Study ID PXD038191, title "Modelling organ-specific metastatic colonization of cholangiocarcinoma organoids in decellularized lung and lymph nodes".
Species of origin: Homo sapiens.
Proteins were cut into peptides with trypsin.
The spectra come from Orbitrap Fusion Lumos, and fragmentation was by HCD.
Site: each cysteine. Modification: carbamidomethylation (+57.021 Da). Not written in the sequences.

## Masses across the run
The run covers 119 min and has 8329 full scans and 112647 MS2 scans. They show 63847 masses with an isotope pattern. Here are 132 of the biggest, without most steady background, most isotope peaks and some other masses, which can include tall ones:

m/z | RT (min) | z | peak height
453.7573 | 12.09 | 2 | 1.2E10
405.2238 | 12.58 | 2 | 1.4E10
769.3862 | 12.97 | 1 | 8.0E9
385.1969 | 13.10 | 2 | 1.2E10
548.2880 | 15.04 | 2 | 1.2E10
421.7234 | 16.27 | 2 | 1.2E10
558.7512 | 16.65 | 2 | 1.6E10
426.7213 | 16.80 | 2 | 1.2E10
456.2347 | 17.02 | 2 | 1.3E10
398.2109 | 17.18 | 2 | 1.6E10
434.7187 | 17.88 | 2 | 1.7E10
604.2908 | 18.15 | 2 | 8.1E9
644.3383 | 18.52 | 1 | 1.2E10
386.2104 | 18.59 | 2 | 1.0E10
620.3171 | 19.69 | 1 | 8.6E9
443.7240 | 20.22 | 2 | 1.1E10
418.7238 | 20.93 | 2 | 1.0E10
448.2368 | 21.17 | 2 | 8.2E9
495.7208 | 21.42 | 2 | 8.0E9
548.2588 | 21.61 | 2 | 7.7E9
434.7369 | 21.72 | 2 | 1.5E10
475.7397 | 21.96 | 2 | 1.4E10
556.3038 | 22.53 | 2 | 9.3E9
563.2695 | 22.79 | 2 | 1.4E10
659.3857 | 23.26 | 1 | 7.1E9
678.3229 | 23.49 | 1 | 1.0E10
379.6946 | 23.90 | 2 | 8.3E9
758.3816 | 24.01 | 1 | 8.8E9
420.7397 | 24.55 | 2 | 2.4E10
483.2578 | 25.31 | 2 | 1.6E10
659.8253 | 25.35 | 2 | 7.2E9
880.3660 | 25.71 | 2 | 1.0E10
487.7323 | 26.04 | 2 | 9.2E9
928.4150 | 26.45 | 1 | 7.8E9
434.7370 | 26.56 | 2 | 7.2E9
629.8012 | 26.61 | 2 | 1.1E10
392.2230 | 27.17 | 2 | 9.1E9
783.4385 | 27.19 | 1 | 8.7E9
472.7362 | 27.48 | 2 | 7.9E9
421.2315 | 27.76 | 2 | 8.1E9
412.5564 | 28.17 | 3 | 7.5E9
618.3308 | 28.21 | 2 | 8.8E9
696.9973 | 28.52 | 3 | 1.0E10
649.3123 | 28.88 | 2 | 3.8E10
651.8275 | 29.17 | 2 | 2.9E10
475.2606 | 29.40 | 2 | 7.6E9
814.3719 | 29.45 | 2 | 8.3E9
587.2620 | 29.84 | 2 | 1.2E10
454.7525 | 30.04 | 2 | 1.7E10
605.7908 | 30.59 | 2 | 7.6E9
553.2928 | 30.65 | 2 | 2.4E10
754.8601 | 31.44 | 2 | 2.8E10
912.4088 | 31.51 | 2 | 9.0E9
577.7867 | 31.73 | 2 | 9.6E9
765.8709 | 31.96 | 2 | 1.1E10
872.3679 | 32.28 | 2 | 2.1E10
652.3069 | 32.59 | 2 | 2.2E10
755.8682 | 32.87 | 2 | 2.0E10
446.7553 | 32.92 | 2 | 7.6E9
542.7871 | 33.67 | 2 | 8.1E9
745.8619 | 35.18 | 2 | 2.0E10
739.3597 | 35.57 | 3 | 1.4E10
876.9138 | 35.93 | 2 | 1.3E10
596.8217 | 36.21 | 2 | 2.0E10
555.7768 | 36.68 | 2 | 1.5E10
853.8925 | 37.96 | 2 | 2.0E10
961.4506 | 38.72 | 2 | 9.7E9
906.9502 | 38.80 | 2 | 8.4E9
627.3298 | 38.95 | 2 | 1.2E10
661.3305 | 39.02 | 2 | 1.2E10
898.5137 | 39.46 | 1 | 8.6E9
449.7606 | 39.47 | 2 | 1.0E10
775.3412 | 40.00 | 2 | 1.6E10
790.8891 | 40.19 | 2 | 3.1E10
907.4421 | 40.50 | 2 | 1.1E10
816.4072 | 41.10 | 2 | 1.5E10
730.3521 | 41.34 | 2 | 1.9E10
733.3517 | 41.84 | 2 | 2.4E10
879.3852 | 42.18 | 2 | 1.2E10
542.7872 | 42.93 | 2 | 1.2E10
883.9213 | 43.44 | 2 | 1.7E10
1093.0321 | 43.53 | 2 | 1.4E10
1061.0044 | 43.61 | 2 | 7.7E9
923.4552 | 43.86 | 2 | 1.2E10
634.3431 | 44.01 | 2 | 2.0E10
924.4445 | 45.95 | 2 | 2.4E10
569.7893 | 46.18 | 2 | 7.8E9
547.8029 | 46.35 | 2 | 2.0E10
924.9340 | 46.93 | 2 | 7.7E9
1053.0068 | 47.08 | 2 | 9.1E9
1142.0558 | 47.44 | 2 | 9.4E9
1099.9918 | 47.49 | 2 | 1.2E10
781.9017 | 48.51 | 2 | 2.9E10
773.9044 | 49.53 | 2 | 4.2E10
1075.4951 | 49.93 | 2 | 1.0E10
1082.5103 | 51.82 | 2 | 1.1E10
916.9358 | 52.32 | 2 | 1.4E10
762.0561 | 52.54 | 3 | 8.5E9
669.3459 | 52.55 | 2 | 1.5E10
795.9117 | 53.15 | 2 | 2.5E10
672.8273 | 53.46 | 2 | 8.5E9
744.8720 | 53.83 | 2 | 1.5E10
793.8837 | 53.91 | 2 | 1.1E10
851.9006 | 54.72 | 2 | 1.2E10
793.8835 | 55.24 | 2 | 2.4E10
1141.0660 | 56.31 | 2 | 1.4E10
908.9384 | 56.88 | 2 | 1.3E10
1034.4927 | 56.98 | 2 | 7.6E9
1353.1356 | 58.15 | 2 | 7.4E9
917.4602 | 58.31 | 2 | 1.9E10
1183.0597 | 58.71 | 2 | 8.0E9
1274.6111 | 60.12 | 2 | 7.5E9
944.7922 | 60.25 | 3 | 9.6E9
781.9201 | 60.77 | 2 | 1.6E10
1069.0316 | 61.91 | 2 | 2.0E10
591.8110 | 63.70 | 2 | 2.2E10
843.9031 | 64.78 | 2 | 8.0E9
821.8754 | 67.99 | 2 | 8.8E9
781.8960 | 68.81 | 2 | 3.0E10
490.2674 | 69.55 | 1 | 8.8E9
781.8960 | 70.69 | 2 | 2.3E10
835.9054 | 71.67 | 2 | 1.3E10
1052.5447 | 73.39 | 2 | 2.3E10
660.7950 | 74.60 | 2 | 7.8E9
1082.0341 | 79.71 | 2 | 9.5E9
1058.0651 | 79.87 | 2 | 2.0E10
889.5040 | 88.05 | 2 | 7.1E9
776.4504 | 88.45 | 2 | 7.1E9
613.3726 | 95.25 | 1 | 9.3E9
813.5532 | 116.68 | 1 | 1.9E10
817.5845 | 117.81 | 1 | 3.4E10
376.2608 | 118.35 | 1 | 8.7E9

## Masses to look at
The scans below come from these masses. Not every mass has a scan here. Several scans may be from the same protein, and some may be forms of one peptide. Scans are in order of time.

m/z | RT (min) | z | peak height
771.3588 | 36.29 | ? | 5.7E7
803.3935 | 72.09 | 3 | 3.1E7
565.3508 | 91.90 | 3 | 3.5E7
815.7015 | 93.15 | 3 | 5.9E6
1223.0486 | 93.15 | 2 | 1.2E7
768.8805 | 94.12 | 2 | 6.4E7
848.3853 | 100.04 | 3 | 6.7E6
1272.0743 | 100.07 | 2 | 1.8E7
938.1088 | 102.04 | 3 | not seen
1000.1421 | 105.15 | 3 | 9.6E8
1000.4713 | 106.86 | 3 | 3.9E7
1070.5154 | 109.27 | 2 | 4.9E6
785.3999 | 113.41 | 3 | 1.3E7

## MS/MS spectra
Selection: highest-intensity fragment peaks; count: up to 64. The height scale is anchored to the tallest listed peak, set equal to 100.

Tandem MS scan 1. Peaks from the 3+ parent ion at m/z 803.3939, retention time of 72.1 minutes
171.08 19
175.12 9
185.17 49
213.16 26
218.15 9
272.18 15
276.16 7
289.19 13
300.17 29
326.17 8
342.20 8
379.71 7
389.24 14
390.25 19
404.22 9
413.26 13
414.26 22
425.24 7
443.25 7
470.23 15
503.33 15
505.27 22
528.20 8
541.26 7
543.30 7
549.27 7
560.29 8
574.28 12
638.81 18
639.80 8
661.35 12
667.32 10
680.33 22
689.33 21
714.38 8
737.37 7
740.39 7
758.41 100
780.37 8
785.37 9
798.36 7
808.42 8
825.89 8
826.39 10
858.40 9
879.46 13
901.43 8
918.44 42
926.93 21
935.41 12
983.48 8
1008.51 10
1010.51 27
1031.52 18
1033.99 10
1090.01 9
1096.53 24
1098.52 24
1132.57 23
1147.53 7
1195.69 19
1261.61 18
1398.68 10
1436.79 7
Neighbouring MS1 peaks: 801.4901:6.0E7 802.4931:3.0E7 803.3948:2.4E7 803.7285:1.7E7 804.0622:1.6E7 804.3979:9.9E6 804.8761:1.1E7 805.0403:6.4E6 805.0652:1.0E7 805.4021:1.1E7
Labelled peaks: y2 = 218.15 | y3 = 289.19 | y4 = 404.22 | y5 = 505.27 | y7 = 661.35 | y8 = 758.41 | y8^2+ = 379.71 | y9 = 918.44 | y10 = 1031.52 | y11 = 1132.57 | y12 = 1261.61 | y13 = 1398.68 | y16^2+ = 858.40 | y17^2+ = 926.93 | y18^2+ = 983.48 | y19^2+ = 1033.99 | y20^2+ = 1098.52 | b2 = 213.16 | b3 = 342.20 | b4 = 443.25 | b7 = 808.42 | b8 = 879.46 | b9 = 1010.51 | b10^2+ = 574.28 | b11^2+ = 638.81 | b12^2+ = 689.33 | b14^2+ = 825.89 | y8-H2O = 740.39 | y20-NH3^2+ = 1090.01 | b4-H2O = 425.24 | b12-H2O^2+ = 680.33 | a2 = 185.17 | int PGVTD = 470.23 | int PGVTDA = 541.26 | b14^2+ isotope = 826.39
Leading candidate: VLETLHDAMHETLCPGVTDAAK
Assignment confidence: 0.99
Close rivals: -
Source protein: Collagen alpha-3(VI) chain (COL6A3, P12111)

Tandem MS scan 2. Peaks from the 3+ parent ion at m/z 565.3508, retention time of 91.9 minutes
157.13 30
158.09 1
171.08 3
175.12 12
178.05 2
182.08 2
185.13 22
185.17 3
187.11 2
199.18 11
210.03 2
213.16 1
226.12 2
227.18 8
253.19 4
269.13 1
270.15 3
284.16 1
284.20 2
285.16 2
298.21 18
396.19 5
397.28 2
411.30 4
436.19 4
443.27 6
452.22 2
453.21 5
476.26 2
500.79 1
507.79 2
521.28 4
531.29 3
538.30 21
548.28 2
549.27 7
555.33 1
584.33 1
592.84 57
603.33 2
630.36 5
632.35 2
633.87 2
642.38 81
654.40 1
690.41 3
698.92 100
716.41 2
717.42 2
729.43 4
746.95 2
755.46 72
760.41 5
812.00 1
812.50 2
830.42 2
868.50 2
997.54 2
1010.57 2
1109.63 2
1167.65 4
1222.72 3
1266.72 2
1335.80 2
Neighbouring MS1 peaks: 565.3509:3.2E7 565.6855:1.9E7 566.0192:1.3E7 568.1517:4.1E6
Labelled peaks: y1 = 175.12 | y4 = 531.29 | y5 = 630.36 | y6 = 729.43 | y7^2+ = 443.27 | y8^2+ = 507.79 | y10^2+ = 592.84 | y11^2+ = 642.38 | y12^2+ = 698.92 | y13^2+ = 755.46 | y14^2+ = 812.00 | b2 = 185.13 | b3 = 298.21 | b4 = 411.30 | y1-NH3 = 158.09 | y7-NH3 = 868.50 | y8-NH3 = 997.54 | y9-H2O^2+ = 555.33 | y10-NH3 = 1167.65 | y10-NH3^2+ = 584.33 | y11-NH3 = 1266.72 | y11-NH3^2+ = 633.87 | y12-NH3^2+ = 690.41 | y13-NH3^2+ = 746.95 | a2 = 157.13 | int LV-CO = 185.17 | int LI-CO = 199.18 | int LV = 213.16 | int LI = 227.18 | y14^2+ isotope = 812.50
Leading candidate: ALILVGLERVVNLER
Assignment confidence: 0.99
Close rivals: -
Source protein: Collagen alpha-3(VI) chain (COL6A3, P12111)

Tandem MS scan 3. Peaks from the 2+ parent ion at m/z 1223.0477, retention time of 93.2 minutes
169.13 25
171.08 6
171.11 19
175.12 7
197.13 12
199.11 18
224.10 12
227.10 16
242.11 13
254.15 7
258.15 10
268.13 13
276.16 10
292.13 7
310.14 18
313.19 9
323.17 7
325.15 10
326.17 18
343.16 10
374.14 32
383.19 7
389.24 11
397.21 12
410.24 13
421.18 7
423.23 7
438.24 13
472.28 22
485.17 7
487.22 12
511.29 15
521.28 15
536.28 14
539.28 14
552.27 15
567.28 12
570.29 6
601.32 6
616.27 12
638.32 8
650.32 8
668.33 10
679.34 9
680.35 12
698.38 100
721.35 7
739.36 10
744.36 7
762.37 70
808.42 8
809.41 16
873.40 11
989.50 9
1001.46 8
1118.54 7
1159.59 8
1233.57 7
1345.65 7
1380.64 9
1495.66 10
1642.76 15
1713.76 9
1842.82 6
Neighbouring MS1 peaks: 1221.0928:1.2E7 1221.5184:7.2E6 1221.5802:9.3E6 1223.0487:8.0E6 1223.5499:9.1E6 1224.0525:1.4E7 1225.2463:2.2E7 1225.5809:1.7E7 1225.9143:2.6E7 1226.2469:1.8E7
Labelled peaks: y2 = 276.16 | y3 = 389.24 | y4 = 536.28 | y6 = 762.37 | b2 = 199.11 | b4 = 343.16 | b6 = 539.28 | b7 = 668.33 | b8 = 739.36 | b10 = 1001.46 | y4-CH4SO = 472.28 | y6-CH4SO = 698.38 | y6-H2O = 744.36 | y7-NH3 = 873.40 | y8-CH4SO = 989.50 | y9-CH4SO = 1118.54 | y10-CH4SO = 1233.57 | y11-CH4SO = 1380.64 | y12-CH4SO = 1495.66 | y15-CH4SO = 1842.82 | b3-H2O = 268.13 | b4-H2O = 325.15 | b6-H2O = 521.28 | b7-H2O = 650.32 | b8-H2O = 721.35 | a2 = 171.11 | a3 = 258.15 | a6 = 511.29 | int PSG-H2O = 224.10 | int PSG = 242.11 | int GPV = 254.15 | int PVE = 326.17 | int PEM(ox) = 374.14 | int GPVE = 383.19 | int PVEA = 397.21 | int EYQ = 421.18 | int PSGPV = 438.24 | int PEM(ox)L = 487.22 | int PSGPVE = 567.28 | int PEM(ox)LE = 616.27
Leading candidate: TPSGPVEAFDFDEYQPEM(ox)LEK
Assignment confidence: 0.95
Close rivals: -
Source protein: Collagen alpha-3(VI) chain (COL6A3, P12111)

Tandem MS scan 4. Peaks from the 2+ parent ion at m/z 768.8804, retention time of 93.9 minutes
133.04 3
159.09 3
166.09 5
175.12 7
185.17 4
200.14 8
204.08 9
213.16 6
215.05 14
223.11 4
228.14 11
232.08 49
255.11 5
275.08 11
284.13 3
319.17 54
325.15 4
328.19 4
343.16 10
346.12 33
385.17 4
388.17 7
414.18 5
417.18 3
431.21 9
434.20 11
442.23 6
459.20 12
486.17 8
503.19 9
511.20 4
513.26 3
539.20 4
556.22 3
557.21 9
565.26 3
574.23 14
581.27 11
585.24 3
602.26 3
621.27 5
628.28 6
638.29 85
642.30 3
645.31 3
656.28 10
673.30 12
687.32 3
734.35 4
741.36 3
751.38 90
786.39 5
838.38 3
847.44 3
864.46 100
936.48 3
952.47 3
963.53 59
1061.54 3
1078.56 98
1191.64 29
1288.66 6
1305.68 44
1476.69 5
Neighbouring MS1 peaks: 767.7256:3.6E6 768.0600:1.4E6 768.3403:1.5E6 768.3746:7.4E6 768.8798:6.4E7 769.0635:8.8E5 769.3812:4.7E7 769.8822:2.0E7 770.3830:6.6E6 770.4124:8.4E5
Labelled peaks: y1 = 175.12 | y3 = 319.17 | y4 = 434.20 | y5 = 581.27 | y6 = 638.29 | y7 = 751.38 | y8 = 864.46 | y9 = 963.53 | y10 = 1078.56 | y11 = 1191.64 | y12 = 1305.68 | b2 = 232.08 | b3 = 346.12 | b4 = 459.20 | b5 = 574.23 | b6 = 673.30 | b7 = 786.39 | y4-NH3 = 417.18 | y6-NH3 = 621.27 | y7-NH3 = 734.35 | y10-NH3 = 1061.54 | y12-NH3 = 1288.66 | b5-H2O = 556.22 | b5-NH3 = 557.21 | b6-NH3 = 656.28 | a2 = 204.08 | a4 = 431.21 | a6 = 645.31 | int VI-CO = 185.17 | int NL-CO = 200.14 | int VI = 213.16 | int NL = 228.14 | int CN = 275.08 | int LDV = 328.19 | int NLD = 343.16 | int CNL = 388.17 | int NLDV = 442.23 | int CNLD = 503.19 | imm C(cam) = 133.04
Leading candidate: ACNLDVILGFDGSR
Assignment confidence: 0.99
Close rivals: -
Source protein: Collagen alpha-3(VI) chain (COL6A3, P12111)

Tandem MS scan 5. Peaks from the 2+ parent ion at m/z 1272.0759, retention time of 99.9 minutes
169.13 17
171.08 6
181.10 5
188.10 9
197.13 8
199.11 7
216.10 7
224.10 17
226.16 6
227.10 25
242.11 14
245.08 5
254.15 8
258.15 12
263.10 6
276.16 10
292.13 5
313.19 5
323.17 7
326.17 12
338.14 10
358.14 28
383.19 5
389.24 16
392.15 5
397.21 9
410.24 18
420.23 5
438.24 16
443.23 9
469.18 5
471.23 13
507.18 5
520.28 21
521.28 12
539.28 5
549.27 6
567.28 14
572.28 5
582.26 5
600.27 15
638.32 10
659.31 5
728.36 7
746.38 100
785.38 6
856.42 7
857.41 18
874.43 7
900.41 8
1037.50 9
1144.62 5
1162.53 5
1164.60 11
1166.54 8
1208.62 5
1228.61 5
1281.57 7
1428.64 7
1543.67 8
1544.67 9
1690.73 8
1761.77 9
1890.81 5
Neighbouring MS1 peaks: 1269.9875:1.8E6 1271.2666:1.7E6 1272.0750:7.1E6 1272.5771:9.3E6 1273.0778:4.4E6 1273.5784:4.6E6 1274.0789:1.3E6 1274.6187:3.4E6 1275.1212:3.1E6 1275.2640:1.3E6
Labelled peaks: y2 = 276.16 | y3 = 389.24 | y4 = 520.28 | y6 = 746.38 | y7 = 874.43 | y8 = 1037.50 | y9 = 1166.54 | y10 = 1281.57 | y11 = 1428.64 | y12 = 1543.67 | y13 = 1690.73 | y14 = 1761.77 | y15 = 1890.81 | b2 = 216.10 | y2-H2O = 258.15 | y6-H2O = 728.36 | y7-H2O = 856.42 | y7-NH3 = 857.41 | a2 = 188.10 | int PV-CO = 169.13 | int TP-H2O = 181.10 | int PV = 197.13 | int TP = 199.11 | int PSG-H2O = 224.10 | int PE = 227.10 | int PSG = 242.11 | int DE = 245.08 | int GPV = 254.15 | int FD = 263.10 | int YQ = 292.13 | int PVE = 326.17 | int PEM = 358.14 | int GPVE = 383.19 | int FDE = 392.15 | int PVEA = 397.21 | int PSGPV = 438.24 | int PEML = 471.23 | int DFDE = 507.18 | int PSGPVE = 567.28 | int PEMLE = 600.27 | int PVEAFD = 659.31 | y12 isotope = 1544.67
Leading candidate: NTPSGPVEAFDFDEYQPEMLEK
Assignment confidence: 0.99
Close rivals: -
Source protein: Collagen alpha-3(VI) chain (COL6A3, P12111)

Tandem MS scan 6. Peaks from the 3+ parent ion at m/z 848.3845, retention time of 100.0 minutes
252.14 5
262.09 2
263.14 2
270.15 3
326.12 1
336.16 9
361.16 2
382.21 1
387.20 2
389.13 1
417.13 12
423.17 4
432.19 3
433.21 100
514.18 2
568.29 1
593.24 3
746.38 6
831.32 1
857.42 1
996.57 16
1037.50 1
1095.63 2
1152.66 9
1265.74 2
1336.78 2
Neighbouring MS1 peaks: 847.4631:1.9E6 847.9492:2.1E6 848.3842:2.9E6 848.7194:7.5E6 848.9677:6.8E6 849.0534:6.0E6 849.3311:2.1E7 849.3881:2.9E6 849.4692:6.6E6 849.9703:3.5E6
Labelled peaks: y6 = 746.38 | y8 = 1037.50 | y7-NH3 = 857.42
Leading candidate: NTPSGPVEAFDFDEYQPEMLEK
Assignment confidence: 0.60
Close rivals: -
Source protein: Collagen alpha-3(VI) chain (COL6A3, P12111), if the peptide is right

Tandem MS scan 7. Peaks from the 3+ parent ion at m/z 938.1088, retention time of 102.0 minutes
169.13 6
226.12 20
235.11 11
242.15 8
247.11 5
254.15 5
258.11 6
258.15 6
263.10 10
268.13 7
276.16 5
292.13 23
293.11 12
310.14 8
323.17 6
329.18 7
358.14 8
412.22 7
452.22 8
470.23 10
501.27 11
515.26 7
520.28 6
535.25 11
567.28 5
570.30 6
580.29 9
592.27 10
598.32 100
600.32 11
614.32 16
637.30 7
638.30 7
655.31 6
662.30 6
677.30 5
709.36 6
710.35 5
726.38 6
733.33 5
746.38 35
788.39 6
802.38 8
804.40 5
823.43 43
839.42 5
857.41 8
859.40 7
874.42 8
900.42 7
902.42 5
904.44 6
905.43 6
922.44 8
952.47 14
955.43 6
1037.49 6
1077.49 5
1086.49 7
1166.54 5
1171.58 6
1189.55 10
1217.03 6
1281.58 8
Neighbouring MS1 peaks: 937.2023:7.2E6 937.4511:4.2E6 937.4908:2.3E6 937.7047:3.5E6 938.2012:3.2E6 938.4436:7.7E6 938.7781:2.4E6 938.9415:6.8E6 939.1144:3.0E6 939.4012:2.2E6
Against scan 5, the neutral mass is about 269.17 Da heavier. Shared peaks include scan 5's y2, y4, y6, y8, y9 and y10.
Labelled peaks: y2 = 276.16 | y4 = 520.28 | y6 = 746.38 | y8 = 1037.49 | y9 = 1166.54 | y10 = 1281.58 | b8 = 726.38 | b9 = 823.43 | y2-H2O = 258.15 | y7-NH3 = 857.41 | b8-NH3 = 709.36 | int GPV = 254.15 | int PEM = 358.14 | int PSGPVE = 567.28
Leading candidate: VVANTPSGPVEAFDFDEYQPEMLEK
Assignment confidence: 0.90
Close rivals: -
Source protein: Collagen alpha-3(VI) chain (COL6A3, P12111)

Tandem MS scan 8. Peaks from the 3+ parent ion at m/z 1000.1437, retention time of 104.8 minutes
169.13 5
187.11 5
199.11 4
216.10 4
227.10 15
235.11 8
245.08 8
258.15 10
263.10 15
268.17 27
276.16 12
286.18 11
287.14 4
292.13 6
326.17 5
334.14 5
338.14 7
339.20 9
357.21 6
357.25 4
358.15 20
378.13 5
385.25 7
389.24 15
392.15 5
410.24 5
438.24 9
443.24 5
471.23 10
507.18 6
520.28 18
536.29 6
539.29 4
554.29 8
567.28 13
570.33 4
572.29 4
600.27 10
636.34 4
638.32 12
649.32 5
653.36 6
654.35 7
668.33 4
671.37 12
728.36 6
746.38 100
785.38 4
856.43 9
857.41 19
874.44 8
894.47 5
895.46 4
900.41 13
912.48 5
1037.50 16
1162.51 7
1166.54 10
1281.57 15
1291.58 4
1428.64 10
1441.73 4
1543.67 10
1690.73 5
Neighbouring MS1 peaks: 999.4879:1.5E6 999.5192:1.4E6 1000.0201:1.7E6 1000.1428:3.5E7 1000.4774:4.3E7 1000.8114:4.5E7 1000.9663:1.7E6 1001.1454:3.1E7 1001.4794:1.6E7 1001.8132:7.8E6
Compared with scan 7, this peptide measures about 186.10 Da heavier. The peaks in common include scan 7's y2, y4, y6, y8, y9 and y10. Moved by the same mass: scan 7's b8 to 912.48 (b10 here).
Labelled peaks: y2 = 276.16 | y3 = 389.24 | y4 = 520.28 | y5 = 649.32 | y6 = 746.38 | y7 = 874.44 | y8 = 1037.50 | y9 = 1166.54 | y10 = 1281.57 | y11 = 1428.64 | y12 = 1543.67 | y13 = 1690.73 | b2 = 187.11 | b3 = 286.18 | b4 = 385.25 | b6 = 570.33 | b7 = 671.37 | b10 = 912.48 | y2-H2O = 258.15 | y6-H2O = 728.36 | y7-H2O = 856.43 | y7-NH3 = 857.41 | b3-H2O = 268.17 | b7-H2O = 653.36 | b7-NH3 = 654.35 | b10-H2O = 894.47 | b10-NH3 = 895.46 | a4 = 357.25 | int TP = 199.11 | int NT = 216.10 | int PE = 227.10 | int FD-CO = 235.11 | int DE = 245.08 | int FD = 263.10 | int ANT = 287.14 | int YQ = 292.13 | int PVE = 326.17 | int AFD = 334.14 | int SVVA = 357.21 | int PEM = 358.15 | int DFD = 378.13 | int FDE = 392.15 | int PSGPV = 438.24 | int PEML = 471.23 | int DFDE = 507.18 | int PSGPVE = 567.28 | int PEMLE = 600.27
Leading candidate: VSVVANTPSGPVEAFDFDEYQPEMLEK
Assignment confidence: 0.99
Close rivals: -
Source protein: Collagen alpha-3(VI) chain (COL6A3, P12111)

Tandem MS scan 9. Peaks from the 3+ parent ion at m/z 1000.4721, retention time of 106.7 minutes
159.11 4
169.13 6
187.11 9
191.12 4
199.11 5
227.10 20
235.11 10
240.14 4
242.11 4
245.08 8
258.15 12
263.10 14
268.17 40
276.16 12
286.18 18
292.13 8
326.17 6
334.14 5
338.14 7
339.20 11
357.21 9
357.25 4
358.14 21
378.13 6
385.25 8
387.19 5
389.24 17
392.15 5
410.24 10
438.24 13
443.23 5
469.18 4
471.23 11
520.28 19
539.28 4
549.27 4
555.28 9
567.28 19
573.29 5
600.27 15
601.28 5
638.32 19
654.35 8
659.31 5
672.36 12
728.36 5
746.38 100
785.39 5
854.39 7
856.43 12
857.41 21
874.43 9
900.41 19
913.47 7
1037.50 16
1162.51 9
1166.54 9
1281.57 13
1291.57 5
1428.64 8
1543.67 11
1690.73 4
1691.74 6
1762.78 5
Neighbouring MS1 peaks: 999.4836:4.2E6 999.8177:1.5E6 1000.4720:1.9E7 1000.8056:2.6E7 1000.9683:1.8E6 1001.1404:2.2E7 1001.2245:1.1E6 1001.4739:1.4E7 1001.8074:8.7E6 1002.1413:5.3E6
Relative to scan 8, this peptide measures about 0.99 Da heavier. Shared peaks include scan 8's y6, y7, y8, y9, y10, y11, y12 and y13. Moved by the same mass: scan 8's b7 to 672.36, b10 to 913.47.
Labelled peaks: y2 = 276.16 | y3 = 389.24 | y4 = 520.28 | y6 = 746.38 | y7 = 874.43 | y8 = 1037.50 | y9 = 1166.54 | y10 = 1281.57 | y11 = 1428.64 | y12 = 1543.67 | y13 = 1690.73 | b2 = 187.11 | b3 = 286.18 | b4 = 385.25 | b7 = 672.36 | b10 = 913.47 | y2-H2O = 258.15 | y6-H2O = 728.36 | y7-NH3 = 857.41 | b3-H2O = 268.17 | b7-H2O = 654.35 | a2 = 159.11 | a4 = 357.25 | int TP = 199.11 | int PE = 227.10 | int FD-CO = 235.11 | int PSG = 242.11 | int DE = 245.08 | int FD = 263.10 | int YQ = 292.13 | int PVE = 326.17 | int AFD = 334.14 | int SVVA = 357.21 | int PEM = 358.14 | int DFD = 378.13 | int VAN(deam)T = 387.19 | int FDE = 392.15 | int PSGPV = 438.24 | int PEML = 471.23 | int PSGPVE = 567.28 | int PEMLE = 600.27 | int PVEAFD = 659.31 | y13 isotope = 1691.74
Leading candidate: VSVVAN(deam)TPSGPVEAFDFDEYQPEMLEK
Assignment confidence: 0.95
Close rivals: -
Source protein: Collagen alpha-3(VI) chain (COL6A3, P12111)

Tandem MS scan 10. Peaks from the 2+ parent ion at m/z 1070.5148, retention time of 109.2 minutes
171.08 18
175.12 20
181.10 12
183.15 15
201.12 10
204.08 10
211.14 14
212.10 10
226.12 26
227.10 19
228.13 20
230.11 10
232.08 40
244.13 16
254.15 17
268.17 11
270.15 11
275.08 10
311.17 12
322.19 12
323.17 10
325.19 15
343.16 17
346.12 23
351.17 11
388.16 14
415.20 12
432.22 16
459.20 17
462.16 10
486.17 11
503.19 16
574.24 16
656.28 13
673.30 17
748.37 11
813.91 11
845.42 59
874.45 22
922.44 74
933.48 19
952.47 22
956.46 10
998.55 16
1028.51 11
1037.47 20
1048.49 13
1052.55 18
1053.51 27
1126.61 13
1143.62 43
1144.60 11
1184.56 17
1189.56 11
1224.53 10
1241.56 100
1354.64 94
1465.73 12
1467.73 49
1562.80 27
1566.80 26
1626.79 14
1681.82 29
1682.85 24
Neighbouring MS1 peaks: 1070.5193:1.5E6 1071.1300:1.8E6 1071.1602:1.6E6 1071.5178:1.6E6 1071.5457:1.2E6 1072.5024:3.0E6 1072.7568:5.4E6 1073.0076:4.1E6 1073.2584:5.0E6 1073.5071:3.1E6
Against scan 4, the neutral mass is about 603.27 Da heavier. Recurring here: that scan's b2, b3, b4, b5 and b6. Shifted by that mass: that scan's y3 to 922.44 (y8 here), y4 to 1037.47 (y9 here), y6 to 1241.56 (y11 here), y7 to 1354.64 (y12 here), y8 to 1467.73 (y13 here).
Labelled peaks: y8 = 922.44 | y9 = 1037.47 | y11 = 1241.56 | y12 = 1354.64 | y13 = 1467.73 | y14 = 1566.80 | y15 = 1681.82 | b2 = 232.08 | b3 = 346.12 | b4 = 459.20 | b5 = 574.24 | b6 = 673.30 | y11-NH3 = 1224.53 | b6-NH3 = 656.28 | a2 = 204.08 | int NL = 228.13 | int CN = 275.08 | int NLD = 343.16 | int CNLD = 503.19
Leading candidate: ACNLDVILGFDGSRDQNVF
Assignment confidence: 0.99
Close rivals: -
Source protein: Collagen alpha-3(VI) chain (COL6A3, P12111)

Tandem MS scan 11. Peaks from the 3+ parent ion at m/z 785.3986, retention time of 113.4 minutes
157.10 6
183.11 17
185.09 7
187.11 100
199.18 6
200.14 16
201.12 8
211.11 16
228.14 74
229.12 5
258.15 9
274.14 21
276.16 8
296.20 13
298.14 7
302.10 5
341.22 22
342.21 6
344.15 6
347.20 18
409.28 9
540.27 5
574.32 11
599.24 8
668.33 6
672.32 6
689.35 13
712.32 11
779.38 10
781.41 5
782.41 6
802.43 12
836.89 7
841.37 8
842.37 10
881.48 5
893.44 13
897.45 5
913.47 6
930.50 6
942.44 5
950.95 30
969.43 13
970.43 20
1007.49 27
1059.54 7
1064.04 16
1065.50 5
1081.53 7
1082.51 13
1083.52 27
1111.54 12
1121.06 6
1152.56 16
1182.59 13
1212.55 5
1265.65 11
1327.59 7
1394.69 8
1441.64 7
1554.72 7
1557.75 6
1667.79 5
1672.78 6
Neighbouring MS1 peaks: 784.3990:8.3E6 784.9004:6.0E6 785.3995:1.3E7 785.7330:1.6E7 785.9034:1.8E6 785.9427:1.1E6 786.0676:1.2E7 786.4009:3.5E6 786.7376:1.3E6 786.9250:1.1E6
Labelled peaks: y2 = 276.16 | y3 = 347.20 | y5 = 574.32 | y6 = 689.35 | y7 = 802.43 | y8 = 930.50 | y9 = 1059.54 | y12 = 1394.69 | y13 = 1557.75 | y13^2+ = 779.38 | y14 = 1672.78 | y14^2+ = 836.89 | y15^2+ = 893.44 | y16^2+ = 950.95 | y17^2+ = 1007.49 | y18^2+ = 1064.04 | y19^2+ = 1121.06 | b2 = 228.14 | b3 = 341.22 | b9 = 1111.54 | y2-H2O = 258.15 | y6-NH3 = 672.32 | y8-NH3 = 913.47 | y16-NH3^2+ = 942.44 | b2-NH3 = 211.11 | a2 = 200.14 | int LD-CO = 201.12 | int LD = 229.12 | int DLD = 344.15
Leading candidate: LNLLDLDYELAEQLDNIAEK + a sodium ion in place of a proton (+21.982 Da) (site open)
Assignment confidence: 0.90
Close rivals: -
Source protein: Collagen alpha-3(VI) chain (COL6A3, P12111)

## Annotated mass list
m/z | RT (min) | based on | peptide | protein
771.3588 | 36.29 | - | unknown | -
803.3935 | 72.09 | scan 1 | VLETLHDAMHETLCPGVTDAAK | COL6A3
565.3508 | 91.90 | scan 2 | ALILVGLERVVNLER | COL6A3
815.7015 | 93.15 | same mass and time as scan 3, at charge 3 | TPSGPVEAFDFDEYQPEM(ox)LEK | COL6A3
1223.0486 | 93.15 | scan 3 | TPSGPVEAFDFDEYQPEM(ox)LEK | COL6A3
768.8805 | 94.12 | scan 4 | ACNLDVILGFDGSR | COL6A3
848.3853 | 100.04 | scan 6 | NTPSGPVEAFDFDEYQPEMLEK (uncertain) | COL6A3, if the peptide is right
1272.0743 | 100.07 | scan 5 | NTPSGPVEAFDFDEYQPEMLEK | COL6A3
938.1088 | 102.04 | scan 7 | VVANTPSGPVEAFDFDEYQPEMLEK | COL6A3
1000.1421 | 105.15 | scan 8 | VSVVANTPSGPVEAFDFDEYQPEMLEK | COL6A3
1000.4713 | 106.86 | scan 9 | VSVVAN(deam)TPSGPVEAFDFDEYQPEMLEK | COL6A3
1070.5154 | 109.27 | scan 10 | ACNLDVILGFDGSRDQNVF | COL6A3
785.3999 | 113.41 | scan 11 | LNLLDLDYELAEQLDNIAEK with a sodium ion in place of a proton (+21.982 Da) (unlocalised) | COL6A3

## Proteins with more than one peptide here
- Scans 1, 2, 3, 4, 5, 7, 8, 9, 10 and 11: 9 peptides of Collagen alpha-3(VI) chain (COL6A3, P12111). These scans cover residues 1812-1852, 1887-1913, 1976-1990 and 2008-2027 of its 3177 residues. Scan 6 may belong here too.